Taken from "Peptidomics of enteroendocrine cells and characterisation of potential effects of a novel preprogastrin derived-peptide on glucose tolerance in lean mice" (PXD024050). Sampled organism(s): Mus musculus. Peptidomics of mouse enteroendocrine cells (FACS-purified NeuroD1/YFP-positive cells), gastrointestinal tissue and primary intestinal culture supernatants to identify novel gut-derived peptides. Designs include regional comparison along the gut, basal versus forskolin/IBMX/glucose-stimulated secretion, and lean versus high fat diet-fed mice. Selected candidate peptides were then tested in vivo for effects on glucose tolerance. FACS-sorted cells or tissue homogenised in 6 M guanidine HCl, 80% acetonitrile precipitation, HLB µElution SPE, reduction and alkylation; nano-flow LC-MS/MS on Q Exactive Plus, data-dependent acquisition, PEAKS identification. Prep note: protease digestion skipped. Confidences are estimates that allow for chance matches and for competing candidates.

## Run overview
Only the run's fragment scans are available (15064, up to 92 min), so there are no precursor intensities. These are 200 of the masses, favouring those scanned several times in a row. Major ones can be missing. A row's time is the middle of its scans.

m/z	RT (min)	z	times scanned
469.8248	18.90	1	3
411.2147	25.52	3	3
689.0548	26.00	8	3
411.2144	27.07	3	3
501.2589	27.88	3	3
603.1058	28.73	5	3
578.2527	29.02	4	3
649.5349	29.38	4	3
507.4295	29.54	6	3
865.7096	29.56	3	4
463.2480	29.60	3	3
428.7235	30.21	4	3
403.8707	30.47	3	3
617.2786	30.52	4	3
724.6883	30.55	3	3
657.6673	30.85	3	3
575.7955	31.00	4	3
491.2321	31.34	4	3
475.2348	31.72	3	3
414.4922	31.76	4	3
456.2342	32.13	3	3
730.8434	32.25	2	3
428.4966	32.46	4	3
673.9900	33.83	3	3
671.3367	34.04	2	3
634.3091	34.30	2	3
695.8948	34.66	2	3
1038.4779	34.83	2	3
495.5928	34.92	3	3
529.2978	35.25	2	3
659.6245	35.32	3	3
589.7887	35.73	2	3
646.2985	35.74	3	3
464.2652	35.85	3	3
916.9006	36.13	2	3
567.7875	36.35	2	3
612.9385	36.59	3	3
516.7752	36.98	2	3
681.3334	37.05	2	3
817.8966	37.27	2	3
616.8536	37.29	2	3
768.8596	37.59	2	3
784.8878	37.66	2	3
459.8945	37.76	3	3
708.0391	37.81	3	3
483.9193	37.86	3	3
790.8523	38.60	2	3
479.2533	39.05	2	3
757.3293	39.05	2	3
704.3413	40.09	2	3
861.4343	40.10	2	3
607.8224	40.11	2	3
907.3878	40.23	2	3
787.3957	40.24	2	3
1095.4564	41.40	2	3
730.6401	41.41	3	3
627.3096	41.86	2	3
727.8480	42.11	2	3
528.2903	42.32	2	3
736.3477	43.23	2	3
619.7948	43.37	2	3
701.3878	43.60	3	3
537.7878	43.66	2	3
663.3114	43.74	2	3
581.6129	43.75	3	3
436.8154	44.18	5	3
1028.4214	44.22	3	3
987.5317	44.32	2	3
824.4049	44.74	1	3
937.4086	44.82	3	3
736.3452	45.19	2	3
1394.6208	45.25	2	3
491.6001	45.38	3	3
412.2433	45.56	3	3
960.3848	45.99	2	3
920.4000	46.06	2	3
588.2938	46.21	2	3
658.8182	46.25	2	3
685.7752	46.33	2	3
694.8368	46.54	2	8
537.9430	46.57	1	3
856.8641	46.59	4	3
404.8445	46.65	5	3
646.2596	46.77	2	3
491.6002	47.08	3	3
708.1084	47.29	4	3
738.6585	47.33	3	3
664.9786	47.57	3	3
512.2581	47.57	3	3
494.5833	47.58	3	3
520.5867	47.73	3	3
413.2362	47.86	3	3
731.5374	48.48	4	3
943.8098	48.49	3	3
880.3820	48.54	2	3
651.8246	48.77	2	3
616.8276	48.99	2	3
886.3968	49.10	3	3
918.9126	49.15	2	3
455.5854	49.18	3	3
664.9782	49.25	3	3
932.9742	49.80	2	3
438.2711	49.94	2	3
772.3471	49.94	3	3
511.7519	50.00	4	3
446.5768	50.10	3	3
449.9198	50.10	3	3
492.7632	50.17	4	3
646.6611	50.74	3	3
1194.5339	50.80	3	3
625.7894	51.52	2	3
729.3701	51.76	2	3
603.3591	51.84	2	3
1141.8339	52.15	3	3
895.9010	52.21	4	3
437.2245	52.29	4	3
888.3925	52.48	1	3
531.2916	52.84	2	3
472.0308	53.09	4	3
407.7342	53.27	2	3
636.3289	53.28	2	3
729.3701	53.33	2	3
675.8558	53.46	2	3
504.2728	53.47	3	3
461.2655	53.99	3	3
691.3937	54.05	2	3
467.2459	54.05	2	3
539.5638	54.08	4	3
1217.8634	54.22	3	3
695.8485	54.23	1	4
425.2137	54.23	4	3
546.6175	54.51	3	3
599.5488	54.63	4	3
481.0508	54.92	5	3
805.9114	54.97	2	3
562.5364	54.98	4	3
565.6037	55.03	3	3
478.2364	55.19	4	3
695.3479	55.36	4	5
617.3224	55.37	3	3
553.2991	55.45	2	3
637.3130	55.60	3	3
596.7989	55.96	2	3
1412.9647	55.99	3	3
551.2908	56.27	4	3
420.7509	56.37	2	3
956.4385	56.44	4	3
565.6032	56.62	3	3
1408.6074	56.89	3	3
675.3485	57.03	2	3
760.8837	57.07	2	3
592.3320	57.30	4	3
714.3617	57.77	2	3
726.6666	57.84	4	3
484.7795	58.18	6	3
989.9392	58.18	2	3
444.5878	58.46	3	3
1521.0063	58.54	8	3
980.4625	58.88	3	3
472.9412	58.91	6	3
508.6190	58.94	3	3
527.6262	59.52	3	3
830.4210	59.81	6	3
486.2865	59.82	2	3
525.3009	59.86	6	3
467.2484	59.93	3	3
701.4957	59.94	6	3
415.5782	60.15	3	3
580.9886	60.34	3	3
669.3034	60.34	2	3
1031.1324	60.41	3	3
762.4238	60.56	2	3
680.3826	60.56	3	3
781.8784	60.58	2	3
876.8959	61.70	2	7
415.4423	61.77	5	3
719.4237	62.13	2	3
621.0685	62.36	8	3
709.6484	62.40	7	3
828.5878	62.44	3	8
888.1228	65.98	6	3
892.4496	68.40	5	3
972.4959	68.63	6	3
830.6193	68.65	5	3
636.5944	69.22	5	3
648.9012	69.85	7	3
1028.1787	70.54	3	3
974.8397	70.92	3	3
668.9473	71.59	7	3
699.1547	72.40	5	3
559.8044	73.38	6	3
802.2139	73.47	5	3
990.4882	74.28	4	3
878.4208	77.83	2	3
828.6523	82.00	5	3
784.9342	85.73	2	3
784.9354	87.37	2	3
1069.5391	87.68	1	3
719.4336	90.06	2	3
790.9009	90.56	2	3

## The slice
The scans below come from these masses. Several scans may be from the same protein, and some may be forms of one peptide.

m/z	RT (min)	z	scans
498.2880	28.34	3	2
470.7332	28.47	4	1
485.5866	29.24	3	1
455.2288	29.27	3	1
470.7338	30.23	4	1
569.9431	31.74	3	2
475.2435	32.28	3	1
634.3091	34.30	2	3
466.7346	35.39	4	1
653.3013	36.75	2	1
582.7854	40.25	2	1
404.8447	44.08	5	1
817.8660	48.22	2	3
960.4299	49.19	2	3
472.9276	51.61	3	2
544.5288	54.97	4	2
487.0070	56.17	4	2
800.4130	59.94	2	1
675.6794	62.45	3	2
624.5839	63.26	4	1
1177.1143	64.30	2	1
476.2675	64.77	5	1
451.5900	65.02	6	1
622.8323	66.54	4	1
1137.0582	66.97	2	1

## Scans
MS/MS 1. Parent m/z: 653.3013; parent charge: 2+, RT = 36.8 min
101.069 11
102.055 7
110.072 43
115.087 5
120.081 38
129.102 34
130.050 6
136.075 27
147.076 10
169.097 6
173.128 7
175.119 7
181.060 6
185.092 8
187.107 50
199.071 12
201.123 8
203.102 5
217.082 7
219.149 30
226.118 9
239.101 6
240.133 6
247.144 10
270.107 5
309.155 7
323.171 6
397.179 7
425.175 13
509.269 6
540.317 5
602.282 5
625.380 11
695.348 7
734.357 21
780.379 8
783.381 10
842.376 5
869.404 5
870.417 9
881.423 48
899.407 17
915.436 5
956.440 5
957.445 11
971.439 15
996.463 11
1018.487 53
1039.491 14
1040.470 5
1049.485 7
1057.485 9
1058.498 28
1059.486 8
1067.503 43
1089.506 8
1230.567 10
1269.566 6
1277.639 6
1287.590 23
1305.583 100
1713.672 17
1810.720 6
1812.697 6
Matched peaks:
102.06	a1
110.07	Imm-H
120.08	Imm-F
130.05	b1
136.08	Imm-Y
169.10	int PA
199.07	b2-H2O
217.08	b2
226.12	int GPA
239.10	y2
270.11	b3-H2O
397.18	a4
425.18	b4
734.36	y7
842.38	b7
881.42	y8
899.41	b8
996.46	b9
1018.49	y9
1049.49	b10-H2O
1067.50	b10
1089.51	y10
1230.57	b11
Hits:
1. [Acetyl]-SSAHFNRGPAYG [99%]
Source protein: Calponin-1 (Cnn1, Q08091)

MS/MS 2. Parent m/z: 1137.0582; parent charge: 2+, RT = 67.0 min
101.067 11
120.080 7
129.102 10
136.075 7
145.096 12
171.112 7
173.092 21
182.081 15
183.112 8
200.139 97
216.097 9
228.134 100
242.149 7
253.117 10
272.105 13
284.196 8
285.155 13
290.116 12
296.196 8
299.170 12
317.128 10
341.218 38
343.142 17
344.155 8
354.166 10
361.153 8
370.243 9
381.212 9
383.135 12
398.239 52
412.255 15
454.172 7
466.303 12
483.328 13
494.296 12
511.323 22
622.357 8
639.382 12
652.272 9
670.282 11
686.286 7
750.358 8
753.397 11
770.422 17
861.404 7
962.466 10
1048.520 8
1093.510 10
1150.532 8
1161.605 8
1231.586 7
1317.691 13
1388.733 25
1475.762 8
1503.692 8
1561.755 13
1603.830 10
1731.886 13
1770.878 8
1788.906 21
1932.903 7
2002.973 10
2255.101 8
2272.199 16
Matched peaks:
120.08	Imm-F
136.08	Imm-Y
145.10	int TA-CO
171.11	int IG
173.09	int TA
182.08	y1
200.14	a2
216.10	int TN
228.13	b2
242.15	int LQ
253.12	y2
272.11	int MGT-H2O
284.20	int IIG
290.12	int MGT
299.17	int GLQ
317.13	int QMG
341.22	b3
344.16	int SQQ
354.17	y3
361.15	int GMTA
370.24	a4
381.21	b4-NH3
398.24	b4
412.26	int IGLQ
483.33	a5
494.30	b5-NH3
511.32	b5
622.36	b6-NH3
639.38	b6
652.27	y6-H2O
670.28	y6
753.40	b7-NH3
770.42	b7
1231.59	y11
1317.69	b12
1388.73	b13
1475.76	b14
1503.69	y14
1603.83	b15
1731.89	b16
1770.88	b17-H2O
1788.91	b17
1932.90	y18
2002.97	b19-H2O
Hits:
1. NIIGLQMGTNKFASQQGMTAY [99%]
Source protein: Calponin-1 (Cnn1, Q08091)

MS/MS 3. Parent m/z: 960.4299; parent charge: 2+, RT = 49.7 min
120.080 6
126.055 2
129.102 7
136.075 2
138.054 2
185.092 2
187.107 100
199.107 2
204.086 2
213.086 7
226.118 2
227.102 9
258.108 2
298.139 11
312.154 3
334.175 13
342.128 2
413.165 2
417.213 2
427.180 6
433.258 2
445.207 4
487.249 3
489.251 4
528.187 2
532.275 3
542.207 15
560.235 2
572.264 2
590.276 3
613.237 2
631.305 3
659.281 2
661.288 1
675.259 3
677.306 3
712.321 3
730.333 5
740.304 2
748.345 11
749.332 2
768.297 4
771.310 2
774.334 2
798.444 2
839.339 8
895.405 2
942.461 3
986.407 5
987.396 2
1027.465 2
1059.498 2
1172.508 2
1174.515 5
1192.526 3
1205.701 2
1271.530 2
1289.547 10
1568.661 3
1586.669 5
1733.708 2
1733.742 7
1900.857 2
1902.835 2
Matched peaks:
120.08	Imm-F
185.09	int PD-CO
187.11	y2
199.11	int PE-CO
213.09	int PD
227.10	int PE
298.14	int PEA
312.15	int PDV
334.18	y3
342.13	int DPE
413.17	int DPEA
427.18	int PDVD
445.21	int PEAF
542.21	int PDVDD
572.26	b6-H2O
590.28	b6
631.31	y6
677.31	b7
730.33	b8-H2O
748.35	b8
1059.50	b11
1172.51	y11
1174.52	b12
1271.53	b13-H2O
1289.55	b13
1568.66	b16-H2O
1586.67	b16
1733.74	b17
Hits:
1. TDKSSASAPDVDDPEAFPA [90%]
Source protein: SERPINE1 mRNA-binding protein 1 (Serbp1, Q9CY58)

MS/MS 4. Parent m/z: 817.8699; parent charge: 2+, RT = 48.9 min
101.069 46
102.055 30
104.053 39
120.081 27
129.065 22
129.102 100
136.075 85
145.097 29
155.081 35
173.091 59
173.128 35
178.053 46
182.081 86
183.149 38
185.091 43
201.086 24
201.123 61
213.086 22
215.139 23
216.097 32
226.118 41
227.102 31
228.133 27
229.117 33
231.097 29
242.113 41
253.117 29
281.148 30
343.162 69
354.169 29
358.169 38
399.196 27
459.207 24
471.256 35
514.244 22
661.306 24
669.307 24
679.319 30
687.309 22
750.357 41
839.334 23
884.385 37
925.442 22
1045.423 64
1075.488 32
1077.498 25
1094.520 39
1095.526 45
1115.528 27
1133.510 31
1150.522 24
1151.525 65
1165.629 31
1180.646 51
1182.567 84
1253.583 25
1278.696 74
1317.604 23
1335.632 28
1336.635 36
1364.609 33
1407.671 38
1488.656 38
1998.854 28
Compared with scan 2, this peptide measures about 638.38 Da lighter. The peaks in common include scan 2's y1, y2 and y3. Moved by the same mass: that scan's b12 to 679.32 (b6 here), b13 to 750.36 (b7 here), b17 to 1150.52 (b11 here).
Matched peaks:
101.07	Imm-Q
104.05	Imm-M
120.08	Imm-F
136.08	Imm-Y
182.08	y1
253.12	y2
354.17	y3
514.24	b5-H2O
661.31	b6-H2O
679.32	b6
750.36	b7
1075.49	b10-H2O
1133.51	b11-NH3
1150.52	b11
1364.61	b13-H2O
Hits:
1. MGTNKFASQQGMTAY [90%]
Source protein: Calponin-1 (Cnn1, Q08091)

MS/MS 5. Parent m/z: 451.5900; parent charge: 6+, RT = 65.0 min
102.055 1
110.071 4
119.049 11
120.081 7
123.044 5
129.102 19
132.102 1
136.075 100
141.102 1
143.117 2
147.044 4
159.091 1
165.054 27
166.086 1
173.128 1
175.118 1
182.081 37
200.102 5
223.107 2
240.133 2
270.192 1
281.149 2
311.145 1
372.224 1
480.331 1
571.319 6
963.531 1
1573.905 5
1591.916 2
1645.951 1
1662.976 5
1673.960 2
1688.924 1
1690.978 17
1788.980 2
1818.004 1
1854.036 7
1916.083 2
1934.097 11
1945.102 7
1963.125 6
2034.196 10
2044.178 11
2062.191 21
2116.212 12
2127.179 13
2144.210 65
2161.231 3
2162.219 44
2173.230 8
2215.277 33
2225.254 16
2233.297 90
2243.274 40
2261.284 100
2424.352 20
Matched peaks:
102.06	Imm-E
136.08	Imm-Y
182.08	y1
200.10	b2
281.15	y2
372.22	int KKD
571.32	b5
2144.21	b18-H2O
2162.22	b18
2233.30	a19
2243.27	b19-H2O
2261.28	b19
2424.35	b20
Hits:
1. AQKKDGKKRKRSRKESYSVYVY [90%]
Source protein: Histone H2B type 1-C/E/G (H2bc4, Q6ZWY9) (or a close relative)

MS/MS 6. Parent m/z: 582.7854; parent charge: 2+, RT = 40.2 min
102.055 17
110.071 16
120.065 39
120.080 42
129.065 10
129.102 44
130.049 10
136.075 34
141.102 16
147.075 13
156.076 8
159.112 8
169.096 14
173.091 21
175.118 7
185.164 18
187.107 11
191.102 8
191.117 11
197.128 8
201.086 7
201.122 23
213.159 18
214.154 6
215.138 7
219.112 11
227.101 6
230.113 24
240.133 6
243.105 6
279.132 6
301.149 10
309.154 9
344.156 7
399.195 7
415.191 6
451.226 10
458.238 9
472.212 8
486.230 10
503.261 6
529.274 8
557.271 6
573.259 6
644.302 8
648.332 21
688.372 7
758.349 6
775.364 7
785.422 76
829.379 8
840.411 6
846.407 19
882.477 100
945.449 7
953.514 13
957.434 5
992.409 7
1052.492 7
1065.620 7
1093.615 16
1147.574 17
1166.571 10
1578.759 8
Matched peaks:
102.06	y1-H2O
120.07	y1
120.08	Imm-F
173.09	y2-H2O
191.10	y2
191.12	a2
219.11	b2
230.11	y3-H2O
301.15	y4-H2O
486.23	b5-NH3
503.26	b5
557.27	b6-NH3
573.26	y8-H2O
644.30	b7-NH3
758.35	b9-NH3
775.36	b9
829.38	b10-NH3
846.41	b10
957.43	b12-NH3
Hits:
1. FAGNLASGGAAGAT [90%]
Source protein: ADP/ATP translocase 2 (Slc25a5, P51881) (or a close relative)

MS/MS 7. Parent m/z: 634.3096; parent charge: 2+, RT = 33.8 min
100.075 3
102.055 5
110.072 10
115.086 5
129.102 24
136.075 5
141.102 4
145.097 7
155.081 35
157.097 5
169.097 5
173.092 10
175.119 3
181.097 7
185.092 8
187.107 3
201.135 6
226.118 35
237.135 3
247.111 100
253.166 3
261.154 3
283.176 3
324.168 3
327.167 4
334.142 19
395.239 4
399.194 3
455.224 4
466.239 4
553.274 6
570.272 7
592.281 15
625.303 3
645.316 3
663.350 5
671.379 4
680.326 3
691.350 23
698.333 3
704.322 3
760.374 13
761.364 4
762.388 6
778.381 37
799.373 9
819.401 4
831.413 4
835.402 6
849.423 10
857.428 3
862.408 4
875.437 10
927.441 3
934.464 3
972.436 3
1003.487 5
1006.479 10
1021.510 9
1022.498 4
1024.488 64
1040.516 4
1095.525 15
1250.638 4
Matched peaks:
110.07	Imm-H
141.10	int AP-CO
145.10	a2
155.08	b2-H2O
157.10	int SP-CO
169.10	int AP
173.09	b2
185.09	int SP
187.11	int VS
226.12	b3-H2O
237.14	int HV
247.11	y2
324.17	int HVS
327.17	int PQT
334.14	y3
455.22	int PQTQ
466.24	int TQHV
570.27	y5
592.28	int PQTQH
625.30	parent-H2O++
680.33	b7-H2O
691.35	int PQTQHV
799.37	y7
835.40	b8
927.44	y8
934.46	b9
1003.49	b10-H2O
1006.48	y9-H2O
1021.51	b10
1024.49	y9
1095.53	y10
Hits:
1. ATAPQTQHVSPM [99%]
Source protein: Elongation factor 1-delta (Eef1d, P57776)

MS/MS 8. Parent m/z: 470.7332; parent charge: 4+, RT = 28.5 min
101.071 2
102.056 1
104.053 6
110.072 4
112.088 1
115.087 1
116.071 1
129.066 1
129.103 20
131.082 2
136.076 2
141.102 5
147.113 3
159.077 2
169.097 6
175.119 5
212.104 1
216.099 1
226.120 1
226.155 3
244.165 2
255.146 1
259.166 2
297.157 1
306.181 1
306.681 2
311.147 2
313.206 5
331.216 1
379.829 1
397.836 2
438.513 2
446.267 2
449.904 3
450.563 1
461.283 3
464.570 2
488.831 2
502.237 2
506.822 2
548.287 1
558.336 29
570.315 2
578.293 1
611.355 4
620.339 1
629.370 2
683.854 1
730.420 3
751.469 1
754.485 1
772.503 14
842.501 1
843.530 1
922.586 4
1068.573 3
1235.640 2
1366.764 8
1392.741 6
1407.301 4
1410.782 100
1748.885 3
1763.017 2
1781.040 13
Matched peaks:
101.07	Imm-Q
104.05	Imm-M
112.09	Imm-R-NH3
175.12	y1
306.68	y6-NH3++
461.28	y4
502.24	b11++
558.34	y5
629.37	y6
730.42	y7
1748.89	y18
Hits:
1. MGTNKGASQAGM[Oxidation]TAPGTKR [80%]
2. M[Oxidation]GTNKGASQAGMTAPGTKR [10%]
These differ only in where the modification sits.
Source protein: Calponin-1 (Cnn1, Q08091)

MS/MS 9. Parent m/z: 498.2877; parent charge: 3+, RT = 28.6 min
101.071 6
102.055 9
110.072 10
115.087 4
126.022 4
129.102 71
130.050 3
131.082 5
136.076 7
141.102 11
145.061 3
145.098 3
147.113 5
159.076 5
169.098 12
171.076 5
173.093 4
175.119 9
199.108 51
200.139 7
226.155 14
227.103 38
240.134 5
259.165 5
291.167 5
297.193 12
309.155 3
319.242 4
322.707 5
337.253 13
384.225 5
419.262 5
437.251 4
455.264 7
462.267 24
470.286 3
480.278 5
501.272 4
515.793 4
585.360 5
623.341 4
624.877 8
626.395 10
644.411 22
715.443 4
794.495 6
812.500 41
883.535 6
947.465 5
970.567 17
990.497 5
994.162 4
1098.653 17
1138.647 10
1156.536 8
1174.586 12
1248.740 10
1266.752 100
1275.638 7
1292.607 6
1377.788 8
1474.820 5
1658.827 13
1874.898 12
Matched peaks:
102.06	Imm-E
129.10	y1-H2O
131.08	int SA-CO
141.10	int PA-CO
145.06	int GS
147.11	y1
159.08	int SA
169.10	int PA
199.11	a2
200.14	int AK
226.16	int PK
227.10	b2
240.13	int APA
291.17	y3
297.19	int PAK
322.71	y6++
384.23	int PAKS
419.26	y4
455.26	int PAKSA
585.36	y12++
624.88	y13-H2O++
626.40	y6-H2O
644.41	y6
715.44	y7
794.50	y8-H2O
812.50	y8
883.54	y9
970.57	y10
1098.65	y11
1248.74	y13-H2O
1266.75	y13
1377.79	y14-H2O
Hits:
1. PEPAKSAPAPKKGSK [99%]
Source protein: Histone H2B type 1-C/E/G (H2bc4, Q6ZWY9) (or a close relative)

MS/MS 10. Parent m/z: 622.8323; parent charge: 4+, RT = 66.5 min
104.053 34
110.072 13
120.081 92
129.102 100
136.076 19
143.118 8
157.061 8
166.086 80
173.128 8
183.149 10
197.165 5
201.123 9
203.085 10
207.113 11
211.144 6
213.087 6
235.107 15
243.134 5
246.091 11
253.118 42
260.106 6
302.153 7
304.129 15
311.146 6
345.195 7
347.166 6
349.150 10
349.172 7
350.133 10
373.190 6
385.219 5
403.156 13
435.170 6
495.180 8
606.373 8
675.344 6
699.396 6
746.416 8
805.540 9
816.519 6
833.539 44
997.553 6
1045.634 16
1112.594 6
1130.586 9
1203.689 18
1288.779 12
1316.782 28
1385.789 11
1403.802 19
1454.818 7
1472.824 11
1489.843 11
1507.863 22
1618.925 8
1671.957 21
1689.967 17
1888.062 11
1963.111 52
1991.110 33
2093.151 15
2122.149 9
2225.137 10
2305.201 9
Matched peaks:
104.05	Imm-M
110.07	Imm-H
120.08	Imm-F
166.09	y1
173.13	int IS-CO
201.12	int IS
203.09	int AM
211.14	b2-NH3
213.09	int PD
235.11	y2-H2O
246.09	int MN
253.12	y2
260.11	int AMG
302.15	int MGI
349.15	y3-H2O
350.13	y3-NH3
373.19	int AMGI
805.54	a7
816.52	b7-NH3
833.54	b7
1203.69	b11
1288.78	a12
1316.78	b12
1385.79	b13-H2O
1403.80	b13
1472.82	b14-H2O
1618.93	b15
1671.96	b16-H2O
1689.97	b16
1963.11	a19
1991.11	b19
2122.15	b20
2305.20	b22-H2O
Hits:
1. KVLKQVHPDTGISSKAMGIMNSF [99%]
Source protein: Histone H2B type 1-C/E/G (H2bc4, Q6ZWY9) (or a close relative)

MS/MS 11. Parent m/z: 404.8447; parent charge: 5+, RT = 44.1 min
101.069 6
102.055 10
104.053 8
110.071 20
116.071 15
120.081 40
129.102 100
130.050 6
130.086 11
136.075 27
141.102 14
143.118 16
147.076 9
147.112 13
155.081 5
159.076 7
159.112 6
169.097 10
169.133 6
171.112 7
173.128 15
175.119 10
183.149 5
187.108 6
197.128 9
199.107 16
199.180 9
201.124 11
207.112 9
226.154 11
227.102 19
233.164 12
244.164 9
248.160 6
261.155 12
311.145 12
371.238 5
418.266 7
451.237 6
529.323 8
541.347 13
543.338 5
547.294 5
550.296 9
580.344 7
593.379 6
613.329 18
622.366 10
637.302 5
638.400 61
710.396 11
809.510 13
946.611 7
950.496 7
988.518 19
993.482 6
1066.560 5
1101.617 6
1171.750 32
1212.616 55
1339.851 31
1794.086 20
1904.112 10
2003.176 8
Against scan 9, the neutral mass is about 527.35 Da heavier. The peaks in common include scan 9's b2 and y1. Moved by the same mass: that scan's y4 to 946.61 (y9 here), y6 to 1171.75 (y11 here), y8 to 1339.85 (y13 here), y13 to 1794.09 (y18 here).
Matched peaks:
102.06	Imm-E
116.07	y2-NH3++
129.10	y1-H2O
130.09	y1-NH3
147.11	y1
199.11	a2
201.12	y4-NH3++
227.10	b2
248.16	y2
418.27	y4
946.61	y9
1171.75	y11
1339.85	y13
1794.09	y18
Hits:
1. PEPAKSAPAPKKGSKKAVTK [90%]
Source protein: Histone H2B type 1-C/E/G (H2bc4, Q6ZWY9) (or a close relative)

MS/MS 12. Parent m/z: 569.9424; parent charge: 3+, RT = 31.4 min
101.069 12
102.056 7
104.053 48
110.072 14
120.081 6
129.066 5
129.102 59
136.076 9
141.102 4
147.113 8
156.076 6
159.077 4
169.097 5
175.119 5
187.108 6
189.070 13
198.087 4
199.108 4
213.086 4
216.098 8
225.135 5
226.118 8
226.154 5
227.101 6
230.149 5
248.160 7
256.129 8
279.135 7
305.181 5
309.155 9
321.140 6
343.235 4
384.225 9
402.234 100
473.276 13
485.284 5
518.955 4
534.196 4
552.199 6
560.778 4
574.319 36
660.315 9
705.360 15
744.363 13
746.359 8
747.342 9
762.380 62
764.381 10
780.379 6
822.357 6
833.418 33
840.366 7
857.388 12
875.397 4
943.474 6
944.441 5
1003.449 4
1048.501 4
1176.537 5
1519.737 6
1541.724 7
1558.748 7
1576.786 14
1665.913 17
Matched peaks:
104.05	Imm-M
129.07	int GA
129.10	y1-H2O
141.10	int AP-CO
147.11	y1
159.08	int GT
169.10	int AP
189.07	b2
198.09	int TN-H2O
216.10	int TN
226.12	int APG
230.15	y2-H2O
248.16	y2
256.13	int PGT
305.18	y3
384.23	y4-H2O
402.23	y4
473.28	y5
574.32	y6
660.32	b7
705.36	y7
744.36	y8-H2O
747.34	b8
762.38	y8
780.38	y17-NH3++
833.42	y9
857.39	b9-H2O
875.40	b9
943.47	y10-H2O
944.44	y10-NH3
1003.45	b11
1048.50	y11
1519.74	y16
1558.75	y17-H2O
1576.79	y17
Hits:
1. MGTNKGASQAGMTAPGTK [99%]
Source protein: Calponin-1 (Cnn1, Q08091)

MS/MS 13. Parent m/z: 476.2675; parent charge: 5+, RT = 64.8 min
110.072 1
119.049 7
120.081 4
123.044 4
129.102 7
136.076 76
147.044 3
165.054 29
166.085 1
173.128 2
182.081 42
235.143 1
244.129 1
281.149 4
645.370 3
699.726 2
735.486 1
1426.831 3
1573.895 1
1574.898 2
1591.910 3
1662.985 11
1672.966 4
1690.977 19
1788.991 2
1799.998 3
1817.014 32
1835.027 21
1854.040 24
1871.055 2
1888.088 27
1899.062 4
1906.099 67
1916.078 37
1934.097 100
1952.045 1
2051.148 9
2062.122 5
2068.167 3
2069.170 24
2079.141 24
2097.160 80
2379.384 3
Compared with scan 5, the neutral mass is about 327.20 Da lighter. Recurring here: that scan's y1 and y2. Shifted by that mass: that scan's b5 to 244.13 (b2 here), b18 to 1835.03 (b15 here), b19 to 1934.10 (b16 here), b20 to 2097.16 (b17 here).
Matched peaks:
136.08	Imm-Y
182.08	y1
244.13	b2
281.15	y2
645.37	b16+++
699.73	b17+++
1817.01	b15-H2O
1835.03	b15
1906.10	a16
1916.08	b16-H2O
1934.10	b16
2069.17	a17
2079.14	b17-H2O
2097.16	b17
Hits:
1. KDGKKRKRSRKESYSVYVY [90%]
Source protein: Histone H2B type 1-C/E/G (H2bc4, Q6ZWY9) (or a close relative)

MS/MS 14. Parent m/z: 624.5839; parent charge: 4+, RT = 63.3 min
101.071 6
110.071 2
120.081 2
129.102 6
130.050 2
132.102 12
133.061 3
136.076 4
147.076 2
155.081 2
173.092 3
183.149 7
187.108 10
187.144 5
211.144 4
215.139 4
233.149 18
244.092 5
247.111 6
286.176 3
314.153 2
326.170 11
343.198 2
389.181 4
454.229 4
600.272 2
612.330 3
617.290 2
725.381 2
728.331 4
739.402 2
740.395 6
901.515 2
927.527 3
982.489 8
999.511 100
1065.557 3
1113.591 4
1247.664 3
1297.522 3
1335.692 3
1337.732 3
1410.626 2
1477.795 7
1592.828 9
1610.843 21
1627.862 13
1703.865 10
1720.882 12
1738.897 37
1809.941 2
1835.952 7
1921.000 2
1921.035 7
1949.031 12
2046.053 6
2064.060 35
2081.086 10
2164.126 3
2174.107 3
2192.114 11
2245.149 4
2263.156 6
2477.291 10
Matched peaks:
101.07	Imm-Q
110.07	Imm-H
132.10	y1
136.08	Imm-Y
155.08	int AT-H2O
173.09	int AT
183.15	int PL-CO
211.14	int PL
215.14	y2-H2O
233.15	y2
244.09	int DQ
286.18	y3-H2O
326.17	int PLD
454.23	int DQPL
612.33	int PKLGTD
739.40	y7-H2O
982.49	b8-NH3
999.51	b8
1337.73	b11
1477.80	b13-H2O
1592.83	b14-H2O
1610.84	b14
1720.88	b15-H2O
1738.90	b15
1835.95	b16
1921.04	a17
1949.03	b17
2046.05	b18-H2O
2064.06	b18
2164.13	a19
2174.11	b19-H2O
2192.11	b19
2245.15	b20-H2O
2263.16	b20
Hits:
1. GTRRHLYDPKLGTDQPLDQATI [90%]
Source protein: Calponin-1 (Cnn1, Q08091)

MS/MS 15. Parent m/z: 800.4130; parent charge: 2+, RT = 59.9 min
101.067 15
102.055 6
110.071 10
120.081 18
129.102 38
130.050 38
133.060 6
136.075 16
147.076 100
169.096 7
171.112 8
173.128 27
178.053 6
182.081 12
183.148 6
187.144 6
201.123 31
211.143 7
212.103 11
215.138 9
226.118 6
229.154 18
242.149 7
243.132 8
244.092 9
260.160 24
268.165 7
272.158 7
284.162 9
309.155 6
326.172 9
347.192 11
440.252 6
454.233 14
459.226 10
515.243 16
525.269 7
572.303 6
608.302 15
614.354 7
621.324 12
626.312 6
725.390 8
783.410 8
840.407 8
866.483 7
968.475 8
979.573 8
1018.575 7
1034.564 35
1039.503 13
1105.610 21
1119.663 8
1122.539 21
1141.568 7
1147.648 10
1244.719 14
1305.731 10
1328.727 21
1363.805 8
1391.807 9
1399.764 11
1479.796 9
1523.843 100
Matched peaks:
130.05	y1-NH3
147.08	y1
171.11	b2
242.15	y2-H2O
243.13	y2-NH3
260.16	y2
272.16	b3
326.17	int PLD
347.19	y3
515.24	b5
525.27	int PLDQA
614.35	y6-H2O
626.31	int PLDQAT
840.41	b8
968.48	b9
1039.50	b10
1122.54	b11-H2O
Hits:
1. LGTDQPLDQATISLQ [99%]
Source protein: Calponin-1 (Cnn1, Q08091)

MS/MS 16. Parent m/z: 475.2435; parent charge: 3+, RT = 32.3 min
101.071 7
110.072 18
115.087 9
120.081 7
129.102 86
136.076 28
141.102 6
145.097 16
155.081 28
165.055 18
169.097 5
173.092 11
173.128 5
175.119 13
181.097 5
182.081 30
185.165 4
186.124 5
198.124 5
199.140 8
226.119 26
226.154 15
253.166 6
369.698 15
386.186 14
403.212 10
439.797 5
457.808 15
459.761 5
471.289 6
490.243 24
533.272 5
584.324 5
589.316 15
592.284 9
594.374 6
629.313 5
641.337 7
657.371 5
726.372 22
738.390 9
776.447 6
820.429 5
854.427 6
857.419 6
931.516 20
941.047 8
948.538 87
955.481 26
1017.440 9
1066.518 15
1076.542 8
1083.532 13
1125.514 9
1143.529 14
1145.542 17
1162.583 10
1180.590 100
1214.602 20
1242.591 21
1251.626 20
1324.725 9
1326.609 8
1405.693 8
Compared with scan 7, this peptide measures about 156.10 Da heavier. The peaks in common include that scan's b2. Shifted by that mass: scan 7's y2 to 403.21 (y3 here), y3 to 490.24 (y4 here), y5 to 726.37 (y6 here), y7 to 955.48 (y8 here), y8 to 1083.53 (y9 here).
Matched peaks:
101.07	Imm-Q
110.07	Imm-H
145.10	a2
155.08	b2-H2O
173.09	b2
175.12	y1
226.12	b3-H2O
386.19	y3-NH3
403.21	y3
490.24	y4
533.27	y9-H2O++
589.32	y5
592.28	int PQTQH
726.37	y6
854.43	y7
955.48	y8
1066.52	y9-NH3
1083.53	y9
1162.58	y10-H2O
1180.59	y10
1251.63	y11
Hits:
1. ATAPQTQHVSPMR [99%]
Source protein: Elongation factor 1-delta (Eef1d, P57776)

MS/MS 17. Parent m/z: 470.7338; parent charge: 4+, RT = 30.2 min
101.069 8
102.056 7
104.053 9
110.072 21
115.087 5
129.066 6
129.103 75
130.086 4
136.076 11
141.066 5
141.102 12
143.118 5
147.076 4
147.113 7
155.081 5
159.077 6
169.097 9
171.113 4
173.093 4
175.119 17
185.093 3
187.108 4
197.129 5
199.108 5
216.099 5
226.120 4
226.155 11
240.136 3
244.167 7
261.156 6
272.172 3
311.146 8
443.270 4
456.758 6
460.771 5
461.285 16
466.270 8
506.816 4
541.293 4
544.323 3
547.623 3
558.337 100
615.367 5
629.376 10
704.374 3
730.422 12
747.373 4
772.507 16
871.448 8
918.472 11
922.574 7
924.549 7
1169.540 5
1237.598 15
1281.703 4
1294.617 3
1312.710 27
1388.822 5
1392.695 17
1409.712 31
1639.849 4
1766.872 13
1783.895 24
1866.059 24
Matched peaks:
104.05	Imm-M
141.07	b2-CH4SO
175.12	y1
216.10	int GAS
226.12	int APG
443.27	y4-H2O
461.29	y4
558.34	y5
629.38	y6
730.42	y7
Hits:
1. M[Oxidation]GTNKGASQAGMTAPGTKR [60%]
2. MGTNKGASQAGM[Oxidation]TAPGTKR [25%]
These differ only in where the modification sits.
Source protein: Calponin-1 (Cnn1, Q08091)

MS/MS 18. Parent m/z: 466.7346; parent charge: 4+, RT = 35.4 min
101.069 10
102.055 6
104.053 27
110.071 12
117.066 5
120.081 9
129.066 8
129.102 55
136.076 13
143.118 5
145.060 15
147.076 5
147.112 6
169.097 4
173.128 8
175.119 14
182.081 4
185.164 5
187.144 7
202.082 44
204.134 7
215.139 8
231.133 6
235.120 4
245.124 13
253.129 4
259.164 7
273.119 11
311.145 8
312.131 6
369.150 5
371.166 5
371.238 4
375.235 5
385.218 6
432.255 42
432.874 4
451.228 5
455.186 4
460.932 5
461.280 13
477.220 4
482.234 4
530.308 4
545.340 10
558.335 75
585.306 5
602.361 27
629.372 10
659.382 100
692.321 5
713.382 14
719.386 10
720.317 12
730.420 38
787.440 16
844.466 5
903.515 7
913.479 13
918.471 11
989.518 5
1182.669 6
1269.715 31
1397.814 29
Against scan 12, the neutral mass is about 156.10 Da heavier. Shifted by that mass: that scan's y3 to 461.28 (y4 here), y4 to 558.34 (y5 here), y5 to 629.37 (y6 here), y6 to 730.42 (y7 here), y9 to 989.52 (y10 here).
Matched peaks:
104.05	Imm-M
175.12	y1
273.12	int GTN
451.23	y9-NH3++
461.28	y4
558.34	y5
629.37	y6
730.42	y7
989.52	y10
Hits:
1. MGTNKGASQAGMTAPGTKR [90%]
Source protein: Calponin-1 (Cnn1, Q08091)

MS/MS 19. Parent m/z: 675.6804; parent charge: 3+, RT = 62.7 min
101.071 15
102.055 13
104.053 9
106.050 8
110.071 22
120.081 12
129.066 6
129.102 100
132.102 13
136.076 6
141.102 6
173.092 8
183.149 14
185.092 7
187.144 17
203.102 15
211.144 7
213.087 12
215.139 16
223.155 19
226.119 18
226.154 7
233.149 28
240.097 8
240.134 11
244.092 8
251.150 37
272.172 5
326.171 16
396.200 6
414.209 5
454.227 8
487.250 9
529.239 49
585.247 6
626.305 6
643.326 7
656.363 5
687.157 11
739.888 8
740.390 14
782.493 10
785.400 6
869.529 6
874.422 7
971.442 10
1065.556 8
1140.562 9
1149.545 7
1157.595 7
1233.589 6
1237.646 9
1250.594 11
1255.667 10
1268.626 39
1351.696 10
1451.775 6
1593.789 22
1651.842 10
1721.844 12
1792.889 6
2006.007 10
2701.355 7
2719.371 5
Against scan 14, this peptide measures about 470.29 Da lighter. Shared peaks include that scan's y1 and y2. Moved by the same mass: that scan's b14 to 1140.56 (b10 here), b15 to 1268.63 (b11 here), b18 to 1593.79 (b14 here), b19 to 1721.84 (b15 here), b20 to 1792.89 (b16 here).
Matched peaks:
101.07	Imm-Q
110.07	Imm-H
132.10	y1
136.08	Imm-Y
173.09	int AT
183.15	int PL-CO
185.09	int DP-CO
211.14	int PL
213.09	int DP
215.14	y2-H2O
223.16	a2
226.12	int QP
226.15	int PK
233.15	y2
244.09	int DQ
251.15	b2
326.17	int PLD
396.20	b3-H2O
414.21	b3
454.23	int DQPL
529.24	b4
643.33	y6-NH3
739.89	b13++
740.39	y7-NH3
1140.56	b10
1268.63	b11
1593.79	b14
1721.84	b15
1792.89	b16
Hits:
1. HLYDPKLGTDQPLDQATI [99%]
Source protein: Calponin-1 (Cnn1, Q08091)

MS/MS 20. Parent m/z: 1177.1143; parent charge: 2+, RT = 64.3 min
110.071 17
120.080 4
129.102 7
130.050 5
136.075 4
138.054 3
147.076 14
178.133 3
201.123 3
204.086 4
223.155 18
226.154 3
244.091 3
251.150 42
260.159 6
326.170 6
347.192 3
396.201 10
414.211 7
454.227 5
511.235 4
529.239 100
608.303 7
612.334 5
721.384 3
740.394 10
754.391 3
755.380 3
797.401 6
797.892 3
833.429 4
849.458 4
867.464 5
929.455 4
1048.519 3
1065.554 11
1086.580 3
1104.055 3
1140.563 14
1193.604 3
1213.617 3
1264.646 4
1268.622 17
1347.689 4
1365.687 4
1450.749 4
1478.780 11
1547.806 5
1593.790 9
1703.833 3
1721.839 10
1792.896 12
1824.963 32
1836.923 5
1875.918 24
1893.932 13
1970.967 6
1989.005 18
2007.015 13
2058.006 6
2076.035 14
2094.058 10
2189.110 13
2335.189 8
Against scan 19, this peptide measures about 328.19 Da heavier. Recurring here: that scan's b2, b3, b4, b10, b11, b14, b15 and b16.
Matched peaks:
110.07	Imm-H
130.05	y1-NH3
136.08	Imm-Y
147.08	y1
201.12	int IS
223.16	a2
226.15	int PK
244.09	int DQ
251.15	b2
260.16	y2
326.17	int PLD
347.19	y3
396.20	b3-H2O
414.21	b3
454.23	int DQPL
511.24	b4-H2O
529.24	b4
612.33	int PKLGTD
754.39	b6
797.40	b14++
849.46	b7-H2O
867.46	b7
1104.06	b20++
1140.56	b10
1268.62	b11
1365.69	b12
1478.78	b13
1593.79	b14
1703.83	b15-H2O
1721.84	b15
1792.90	b16
1824.96	y17
1875.92	b17-H2O
1893.93	b17
1989.01	b18-H2O
2007.02	b18
2076.04	b19-H2O
2094.06	b19
2189.11	b20-H2O
Hits:
1. HLYDPKLGTDQPLDQATISLQ [90%]
Source protein: Calponin-1 (Cnn1, Q08091)

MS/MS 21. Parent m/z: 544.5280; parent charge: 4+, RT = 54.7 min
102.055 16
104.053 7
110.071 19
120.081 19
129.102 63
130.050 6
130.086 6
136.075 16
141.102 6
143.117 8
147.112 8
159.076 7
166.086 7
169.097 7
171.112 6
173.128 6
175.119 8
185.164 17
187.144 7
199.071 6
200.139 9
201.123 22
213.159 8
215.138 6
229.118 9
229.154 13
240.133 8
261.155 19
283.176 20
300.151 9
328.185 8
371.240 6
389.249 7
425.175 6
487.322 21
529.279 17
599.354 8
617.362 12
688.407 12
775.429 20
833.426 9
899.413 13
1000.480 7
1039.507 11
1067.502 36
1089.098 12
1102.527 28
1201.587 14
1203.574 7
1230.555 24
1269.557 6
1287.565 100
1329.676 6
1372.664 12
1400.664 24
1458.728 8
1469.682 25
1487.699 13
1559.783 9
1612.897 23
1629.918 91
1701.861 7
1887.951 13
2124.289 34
Against scan 1, this peptide measures about 869.49 Da heavier. Shared peaks include that scan's b1, b4, b8, b10 and b11. Shifted by that mass: scan 1's y9 to 1887.95 (y17 here).
Matched peaks:
102.06	a1
110.07	Imm-H
120.08	Imm-F
129.10	y1-H2O
130.05	b1
130.09	y1-NH3
136.08	Imm-Y
141.10	int PA-CO
143.12	int GL-CO
147.11	y1
159.08	int SA
169.10	int PA
171.11	int GL
173.13	int LS-CO
199.07	b2-H2O
201.12	int LS
229.12	int EV
261.16	y2
371.24	y3-H2O
389.25	y3
425.18	b4
599.35	y5-H2O
617.36	y5
688.41	y6
775.43	y7
899.41	b8
1039.51	a10
1067.50	b10
1230.56	b11
1269.56	b12-H2O
1287.57	b12
1372.66	a13
1400.66	b13
1469.68	b14-H2O
1487.70	b14
1887.95	y17
Hits:
1. [Acetyl]-SSAHFNRGPAYGLSAEVKNK [99%]
Source protein: Calponin-1 (Cnn1, Q08091)

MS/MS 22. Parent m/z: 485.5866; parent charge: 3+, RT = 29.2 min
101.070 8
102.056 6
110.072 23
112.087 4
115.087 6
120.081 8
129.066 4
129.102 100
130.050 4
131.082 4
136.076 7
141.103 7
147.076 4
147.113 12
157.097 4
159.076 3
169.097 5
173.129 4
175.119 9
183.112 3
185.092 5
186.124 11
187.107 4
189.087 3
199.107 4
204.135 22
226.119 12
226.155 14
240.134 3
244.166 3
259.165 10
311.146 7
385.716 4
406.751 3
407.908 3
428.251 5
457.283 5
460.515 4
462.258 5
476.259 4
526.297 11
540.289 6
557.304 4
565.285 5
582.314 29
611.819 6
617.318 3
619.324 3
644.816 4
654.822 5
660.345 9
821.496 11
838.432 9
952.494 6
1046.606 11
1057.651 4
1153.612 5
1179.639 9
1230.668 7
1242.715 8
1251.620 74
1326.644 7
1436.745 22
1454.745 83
Matched peaks:
101.07	Imm-Q
112.09	Imm-R-NH3
129.10	y1-H2O
147.11	y1
186.12	y2-H2O
187.11	y2-NH3
204.14	y2
476.26	b8++
540.29	b9++
565.29	b5-NH3
582.31	b5
617.32	y6
654.82	b12++
838.43	b7
1251.62	b11
1454.75	parent
Hits:
1. GRRPDQQLQGDGK [99%]
Source protein: SERPINE1 mRNA-binding protein 1 (Serbp1, Q9CY58)

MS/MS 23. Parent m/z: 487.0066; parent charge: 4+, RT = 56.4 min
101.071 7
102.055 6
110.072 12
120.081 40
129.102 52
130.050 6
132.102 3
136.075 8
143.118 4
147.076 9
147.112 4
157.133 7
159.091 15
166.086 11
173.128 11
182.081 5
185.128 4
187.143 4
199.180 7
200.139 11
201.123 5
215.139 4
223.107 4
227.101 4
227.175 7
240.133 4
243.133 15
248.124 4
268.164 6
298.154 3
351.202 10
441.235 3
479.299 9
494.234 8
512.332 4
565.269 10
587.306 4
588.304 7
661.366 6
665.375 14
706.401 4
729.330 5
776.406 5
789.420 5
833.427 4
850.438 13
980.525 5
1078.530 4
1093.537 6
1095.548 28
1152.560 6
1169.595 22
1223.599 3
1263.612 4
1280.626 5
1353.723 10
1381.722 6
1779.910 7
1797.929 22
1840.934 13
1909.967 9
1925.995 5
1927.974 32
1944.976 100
Matched peaks:
101.07	Imm-Q
102.06	Imm-E
120.08	Imm-F
159.09	Imm-W
166.09	y1
200.14	a2
223.11	y2
351.20	y3
479.30	y4
512.33	b4
665.38	y5
706.40	b6-NH3
776.41	y6-NH3
833.43	y7-NH3
850.44	y15-H2O++
980.53	b9
1078.53	b10-NH3
1093.54	y10
1095.55	b10
1152.56	b11
1263.61	b12-NH3
1280.63	b12
1779.91	b16
Hits:
1. NIRKPNEGADGQWKKGF [99%]
Source protein: SERPINE1 mRNA-binding protein 1 (Serbp1, Q9CY58)

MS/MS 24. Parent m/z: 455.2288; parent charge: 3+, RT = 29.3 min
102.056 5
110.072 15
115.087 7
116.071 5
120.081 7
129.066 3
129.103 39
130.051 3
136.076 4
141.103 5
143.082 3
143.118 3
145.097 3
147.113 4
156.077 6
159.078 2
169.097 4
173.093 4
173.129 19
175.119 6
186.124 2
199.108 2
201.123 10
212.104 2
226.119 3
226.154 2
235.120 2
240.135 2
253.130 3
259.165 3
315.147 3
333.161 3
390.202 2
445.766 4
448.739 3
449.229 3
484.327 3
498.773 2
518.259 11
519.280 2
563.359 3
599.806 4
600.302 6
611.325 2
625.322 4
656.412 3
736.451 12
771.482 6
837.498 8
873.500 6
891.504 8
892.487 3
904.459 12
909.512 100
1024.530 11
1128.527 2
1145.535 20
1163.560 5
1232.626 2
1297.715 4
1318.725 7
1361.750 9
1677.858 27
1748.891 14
Matched peaks:
173.13	a2
175.12	y1
201.12	b2
449.23	parent-H2O+++
904.46	y9
1145.54	y11-H2O
1163.56	y11
Hits:
1. SLQMGSNKGASQR [90%]
Source protein: Calponin-1 (Cnn1, Q08091)

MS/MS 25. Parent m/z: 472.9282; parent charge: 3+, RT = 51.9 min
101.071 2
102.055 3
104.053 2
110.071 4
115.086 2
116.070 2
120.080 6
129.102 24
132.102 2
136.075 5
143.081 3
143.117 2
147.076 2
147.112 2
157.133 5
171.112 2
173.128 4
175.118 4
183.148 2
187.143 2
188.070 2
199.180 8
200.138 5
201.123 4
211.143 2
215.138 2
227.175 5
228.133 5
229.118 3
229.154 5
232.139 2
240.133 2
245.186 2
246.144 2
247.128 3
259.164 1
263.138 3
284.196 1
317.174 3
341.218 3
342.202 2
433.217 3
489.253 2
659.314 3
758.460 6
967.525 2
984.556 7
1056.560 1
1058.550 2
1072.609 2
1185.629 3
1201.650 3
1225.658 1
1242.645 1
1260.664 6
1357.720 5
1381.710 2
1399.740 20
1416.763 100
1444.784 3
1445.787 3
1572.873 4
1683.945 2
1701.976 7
Matched peaks:
102.06	Imm-E
120.08	Imm-F
175.12	y1
232.14	y2
433.22	b3
659.31	b5
758.46	y6
967.53	y8-NH3
984.56	y8
1185.63	b9
1242.65	b10
1260.66	y10
1416.76	parent
Hits:
1. RFEPEKLREGR [90%]
Source protein: Calponin-1 (Cnn1, Q08091)

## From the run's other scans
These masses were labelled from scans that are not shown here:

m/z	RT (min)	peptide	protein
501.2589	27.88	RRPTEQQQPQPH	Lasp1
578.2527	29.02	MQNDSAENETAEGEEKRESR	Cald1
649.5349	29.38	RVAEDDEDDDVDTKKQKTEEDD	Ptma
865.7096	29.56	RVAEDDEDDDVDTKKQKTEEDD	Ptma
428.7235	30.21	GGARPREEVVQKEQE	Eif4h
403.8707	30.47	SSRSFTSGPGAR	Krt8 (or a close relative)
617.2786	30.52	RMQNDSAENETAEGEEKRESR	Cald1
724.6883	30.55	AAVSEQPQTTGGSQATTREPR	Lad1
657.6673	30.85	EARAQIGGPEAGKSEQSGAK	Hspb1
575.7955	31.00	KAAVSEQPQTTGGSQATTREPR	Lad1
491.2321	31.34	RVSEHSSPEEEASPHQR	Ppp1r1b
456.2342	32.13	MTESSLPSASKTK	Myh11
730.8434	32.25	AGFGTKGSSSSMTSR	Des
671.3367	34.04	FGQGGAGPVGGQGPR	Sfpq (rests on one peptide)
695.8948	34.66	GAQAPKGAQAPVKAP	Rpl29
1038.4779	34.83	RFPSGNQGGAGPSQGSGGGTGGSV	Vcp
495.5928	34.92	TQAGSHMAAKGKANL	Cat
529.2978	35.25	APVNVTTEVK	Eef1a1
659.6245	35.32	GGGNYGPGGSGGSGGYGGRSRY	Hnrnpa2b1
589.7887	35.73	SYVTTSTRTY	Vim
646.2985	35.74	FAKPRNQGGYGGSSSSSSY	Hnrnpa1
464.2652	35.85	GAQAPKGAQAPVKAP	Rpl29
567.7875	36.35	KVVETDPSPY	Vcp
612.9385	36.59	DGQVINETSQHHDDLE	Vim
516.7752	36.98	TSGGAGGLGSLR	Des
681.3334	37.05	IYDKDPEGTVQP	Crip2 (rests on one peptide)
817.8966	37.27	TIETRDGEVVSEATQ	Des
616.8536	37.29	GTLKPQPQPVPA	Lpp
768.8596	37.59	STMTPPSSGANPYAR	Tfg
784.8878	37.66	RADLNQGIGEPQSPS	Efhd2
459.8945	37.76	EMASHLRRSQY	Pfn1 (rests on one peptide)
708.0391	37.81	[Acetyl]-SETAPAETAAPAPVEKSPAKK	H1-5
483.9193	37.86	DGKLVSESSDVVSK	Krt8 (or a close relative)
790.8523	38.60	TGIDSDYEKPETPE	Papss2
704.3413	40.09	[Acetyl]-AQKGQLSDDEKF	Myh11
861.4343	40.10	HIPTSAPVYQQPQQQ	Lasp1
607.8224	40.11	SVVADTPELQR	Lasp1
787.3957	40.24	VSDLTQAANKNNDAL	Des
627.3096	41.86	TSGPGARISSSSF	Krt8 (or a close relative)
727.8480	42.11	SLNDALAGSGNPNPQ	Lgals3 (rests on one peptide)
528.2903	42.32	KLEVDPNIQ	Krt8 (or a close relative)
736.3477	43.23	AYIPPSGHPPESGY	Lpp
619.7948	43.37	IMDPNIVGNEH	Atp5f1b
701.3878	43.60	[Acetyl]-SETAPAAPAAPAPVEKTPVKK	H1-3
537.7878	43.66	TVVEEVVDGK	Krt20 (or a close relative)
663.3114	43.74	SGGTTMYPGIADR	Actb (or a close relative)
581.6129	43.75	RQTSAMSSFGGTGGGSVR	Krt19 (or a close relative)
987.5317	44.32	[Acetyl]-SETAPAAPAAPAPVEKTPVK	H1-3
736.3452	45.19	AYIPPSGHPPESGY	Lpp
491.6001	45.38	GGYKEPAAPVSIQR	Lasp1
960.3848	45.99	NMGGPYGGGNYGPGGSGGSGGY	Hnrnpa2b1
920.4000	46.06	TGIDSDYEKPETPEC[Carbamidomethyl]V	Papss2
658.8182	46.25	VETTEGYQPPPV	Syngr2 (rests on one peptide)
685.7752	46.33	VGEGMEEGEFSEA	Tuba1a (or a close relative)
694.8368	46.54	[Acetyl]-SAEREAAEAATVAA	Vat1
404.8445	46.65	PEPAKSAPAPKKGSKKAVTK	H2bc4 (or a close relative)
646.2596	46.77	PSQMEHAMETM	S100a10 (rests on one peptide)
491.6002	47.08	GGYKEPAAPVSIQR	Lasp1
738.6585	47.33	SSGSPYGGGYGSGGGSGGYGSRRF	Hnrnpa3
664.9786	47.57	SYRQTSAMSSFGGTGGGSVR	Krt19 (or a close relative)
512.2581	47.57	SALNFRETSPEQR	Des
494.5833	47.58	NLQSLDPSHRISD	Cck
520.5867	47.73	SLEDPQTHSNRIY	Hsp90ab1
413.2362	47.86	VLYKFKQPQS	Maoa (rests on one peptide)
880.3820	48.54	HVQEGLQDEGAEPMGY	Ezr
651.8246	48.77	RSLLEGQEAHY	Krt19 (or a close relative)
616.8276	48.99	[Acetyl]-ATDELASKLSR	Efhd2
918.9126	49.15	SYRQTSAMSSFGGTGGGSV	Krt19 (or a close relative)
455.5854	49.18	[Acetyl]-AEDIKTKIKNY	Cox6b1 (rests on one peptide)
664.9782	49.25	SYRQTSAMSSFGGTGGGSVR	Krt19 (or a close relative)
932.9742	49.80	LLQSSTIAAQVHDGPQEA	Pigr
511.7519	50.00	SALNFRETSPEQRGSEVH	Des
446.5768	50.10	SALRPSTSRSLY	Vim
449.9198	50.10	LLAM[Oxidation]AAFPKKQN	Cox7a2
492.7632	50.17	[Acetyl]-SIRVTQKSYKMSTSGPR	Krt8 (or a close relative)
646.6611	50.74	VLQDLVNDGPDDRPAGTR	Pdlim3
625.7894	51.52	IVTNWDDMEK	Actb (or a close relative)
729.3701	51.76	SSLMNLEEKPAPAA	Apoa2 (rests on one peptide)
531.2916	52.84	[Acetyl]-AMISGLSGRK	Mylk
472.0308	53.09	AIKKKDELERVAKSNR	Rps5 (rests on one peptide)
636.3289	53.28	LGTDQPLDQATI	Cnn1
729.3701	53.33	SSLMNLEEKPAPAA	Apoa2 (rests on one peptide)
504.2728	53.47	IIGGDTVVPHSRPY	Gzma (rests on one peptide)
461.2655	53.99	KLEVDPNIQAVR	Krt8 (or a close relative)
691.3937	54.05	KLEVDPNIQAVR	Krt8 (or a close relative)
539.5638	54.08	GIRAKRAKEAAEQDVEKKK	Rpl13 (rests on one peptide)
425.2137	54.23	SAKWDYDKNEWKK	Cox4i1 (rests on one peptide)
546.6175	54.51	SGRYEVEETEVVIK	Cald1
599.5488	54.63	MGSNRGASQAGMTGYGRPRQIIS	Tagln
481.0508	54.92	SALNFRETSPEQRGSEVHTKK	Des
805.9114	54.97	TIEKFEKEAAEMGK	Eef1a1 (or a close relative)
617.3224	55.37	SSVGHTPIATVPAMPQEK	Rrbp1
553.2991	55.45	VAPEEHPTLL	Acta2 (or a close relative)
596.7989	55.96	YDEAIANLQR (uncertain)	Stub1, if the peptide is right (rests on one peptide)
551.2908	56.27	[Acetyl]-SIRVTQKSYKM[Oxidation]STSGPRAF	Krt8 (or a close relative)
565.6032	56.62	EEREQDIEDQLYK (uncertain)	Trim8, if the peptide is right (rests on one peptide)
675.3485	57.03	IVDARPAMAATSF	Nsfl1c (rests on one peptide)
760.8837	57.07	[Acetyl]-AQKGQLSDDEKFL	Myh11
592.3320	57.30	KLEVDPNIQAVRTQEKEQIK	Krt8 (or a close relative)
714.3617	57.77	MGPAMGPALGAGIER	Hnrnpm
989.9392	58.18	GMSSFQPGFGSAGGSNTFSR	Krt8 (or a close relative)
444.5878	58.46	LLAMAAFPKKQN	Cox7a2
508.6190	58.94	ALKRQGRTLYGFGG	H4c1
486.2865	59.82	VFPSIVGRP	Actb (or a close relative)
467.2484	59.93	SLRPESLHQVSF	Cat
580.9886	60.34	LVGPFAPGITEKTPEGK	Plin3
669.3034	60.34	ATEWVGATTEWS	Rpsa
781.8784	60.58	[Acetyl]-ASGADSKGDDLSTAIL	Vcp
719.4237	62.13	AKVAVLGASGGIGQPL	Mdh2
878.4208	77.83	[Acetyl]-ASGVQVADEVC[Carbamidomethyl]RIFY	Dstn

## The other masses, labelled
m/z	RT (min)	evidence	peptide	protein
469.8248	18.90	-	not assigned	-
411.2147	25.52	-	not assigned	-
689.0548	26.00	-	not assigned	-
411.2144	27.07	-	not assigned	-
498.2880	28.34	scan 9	PEPAKSAPAPKKGSK	H2bc4 (or a close relative)
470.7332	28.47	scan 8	MGTNKGASQAGM[Oxidation]TAPGTKR (site uncertain)	Cnn1
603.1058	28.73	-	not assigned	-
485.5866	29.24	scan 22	GRRPDQQLQGDGK	Serbp1
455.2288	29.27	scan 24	SLQMGSNKGASQR	Cnn1
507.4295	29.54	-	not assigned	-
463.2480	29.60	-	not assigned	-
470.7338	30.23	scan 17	M[Oxidation]GTNKGASQAGMTAPGTKR (site uncertain)	Cnn1
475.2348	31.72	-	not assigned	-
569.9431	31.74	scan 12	MGTNKGASQAGMTAPGTK	Cnn1
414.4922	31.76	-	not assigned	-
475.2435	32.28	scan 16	ATAPQTQHVSPMR	Eef1d
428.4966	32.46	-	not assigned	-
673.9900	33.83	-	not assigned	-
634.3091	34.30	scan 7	ATAPQTQHVSPM	Eef1d
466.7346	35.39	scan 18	MGTNKGASQAGMTAPGTKR	Cnn1
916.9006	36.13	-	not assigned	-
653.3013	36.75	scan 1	[Acetyl]-SSAHFNRGPAYG	Cnn1
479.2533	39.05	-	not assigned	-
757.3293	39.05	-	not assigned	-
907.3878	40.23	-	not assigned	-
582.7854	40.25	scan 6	FAGNLASGGAAGAT	Slc25a5 (or a close relative)
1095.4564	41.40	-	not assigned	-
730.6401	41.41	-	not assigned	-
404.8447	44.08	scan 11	PEPAKSAPAPKKGSKKAVTK	H2bc4 (or a close relative)
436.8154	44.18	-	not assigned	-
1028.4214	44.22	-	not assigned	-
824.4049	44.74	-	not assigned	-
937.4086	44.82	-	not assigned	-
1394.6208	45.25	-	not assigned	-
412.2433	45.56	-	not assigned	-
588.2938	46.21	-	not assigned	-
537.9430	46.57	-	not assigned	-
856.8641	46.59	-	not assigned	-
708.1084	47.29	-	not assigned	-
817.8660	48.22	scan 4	MGTNKFASQQGMTAY	Cnn1
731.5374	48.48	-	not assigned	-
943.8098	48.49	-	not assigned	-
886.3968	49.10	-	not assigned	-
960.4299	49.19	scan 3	TDKSSASAPDVDDPEAFPA	Serbp1
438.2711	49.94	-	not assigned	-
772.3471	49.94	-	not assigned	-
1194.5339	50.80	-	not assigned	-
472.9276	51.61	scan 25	RFEPEKLREGR	Cnn1
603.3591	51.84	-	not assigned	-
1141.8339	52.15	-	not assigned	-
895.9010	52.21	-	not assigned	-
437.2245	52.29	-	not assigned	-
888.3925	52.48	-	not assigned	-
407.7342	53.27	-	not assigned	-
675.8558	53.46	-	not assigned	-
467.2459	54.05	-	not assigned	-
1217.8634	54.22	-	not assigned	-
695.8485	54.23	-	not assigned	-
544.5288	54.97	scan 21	[Acetyl]-SSAHFNRGPAYGLSAEVKNK	Cnn1
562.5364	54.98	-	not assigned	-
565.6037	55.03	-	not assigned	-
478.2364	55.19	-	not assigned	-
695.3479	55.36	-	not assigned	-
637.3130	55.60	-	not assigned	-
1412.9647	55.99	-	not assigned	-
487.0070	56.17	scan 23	NIRKPNEGADGQWKKGF	Serbp1
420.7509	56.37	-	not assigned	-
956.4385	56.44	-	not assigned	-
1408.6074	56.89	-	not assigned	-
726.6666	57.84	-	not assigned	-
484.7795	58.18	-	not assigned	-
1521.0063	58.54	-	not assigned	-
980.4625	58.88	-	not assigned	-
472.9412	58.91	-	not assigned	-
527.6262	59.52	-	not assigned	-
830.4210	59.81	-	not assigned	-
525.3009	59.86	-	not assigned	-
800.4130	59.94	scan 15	LGTDQPLDQATISLQ	Cnn1
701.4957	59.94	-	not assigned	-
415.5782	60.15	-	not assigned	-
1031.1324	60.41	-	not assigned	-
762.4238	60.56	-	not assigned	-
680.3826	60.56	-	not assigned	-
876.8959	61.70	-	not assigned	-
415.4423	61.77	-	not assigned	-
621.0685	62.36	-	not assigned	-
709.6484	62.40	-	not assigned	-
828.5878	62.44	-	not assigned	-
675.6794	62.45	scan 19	HLYDPKLGTDQPLDQATI	Cnn1
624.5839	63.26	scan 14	GTRRHLYDPKLGTDQPLDQATI	Cnn1
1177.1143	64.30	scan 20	HLYDPKLGTDQPLDQATISLQ	Cnn1
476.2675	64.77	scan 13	KDGKKRKRSRKESYSVYVY	H2bc4 (or a close relative)
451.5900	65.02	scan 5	AQKKDGKKRKRSRKESYSVYVY	H2bc4 (or a close relative)
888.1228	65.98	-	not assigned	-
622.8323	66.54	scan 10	KVLKQVHPDTGISSKAMGIMNSF	H2bc4 (or a close relative)
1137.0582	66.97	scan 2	NIIGLQMGTNKFASQQGMTAY	Cnn1
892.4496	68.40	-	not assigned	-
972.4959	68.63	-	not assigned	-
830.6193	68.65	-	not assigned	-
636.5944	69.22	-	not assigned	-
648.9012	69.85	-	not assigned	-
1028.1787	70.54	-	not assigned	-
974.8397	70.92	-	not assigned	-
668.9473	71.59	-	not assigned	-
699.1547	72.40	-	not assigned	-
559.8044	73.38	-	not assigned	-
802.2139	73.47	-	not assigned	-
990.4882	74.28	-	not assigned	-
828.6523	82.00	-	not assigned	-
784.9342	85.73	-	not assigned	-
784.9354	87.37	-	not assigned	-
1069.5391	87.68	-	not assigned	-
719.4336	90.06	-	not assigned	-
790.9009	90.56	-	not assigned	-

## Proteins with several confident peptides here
- Scans 1, 2, 4, 8, 12, 14, 15, 17, 18, 19, 20, 21, 24 and 25: 12 peptides of Calponin-1 (Cnn1, Q08091). These scans cover residues 2-21, 151-226 and 244-256 of its 297 residues.
- Scans 3, 22 and 23: 3 peptides of SERPINE1 mRNA-binding protein 1 (Serbp1, Q9CY58). These scans cover residues 110-122, 306-322 and 387-405 of its 407 residues.
- Scans 5, 9, 10, 11 and 13: 5 peptides of Histone H2B type 1-C/E/G (H2bc4, Q6ZWY9). These scans cover residues 2-66 of its 126 residues. Each could also come from a close relative.
- Scans 7 and 16: 2 peptides of Elongation factor 1-delta (Eef1d, P57776). These scans cover residues 124-136 of its 281 residues.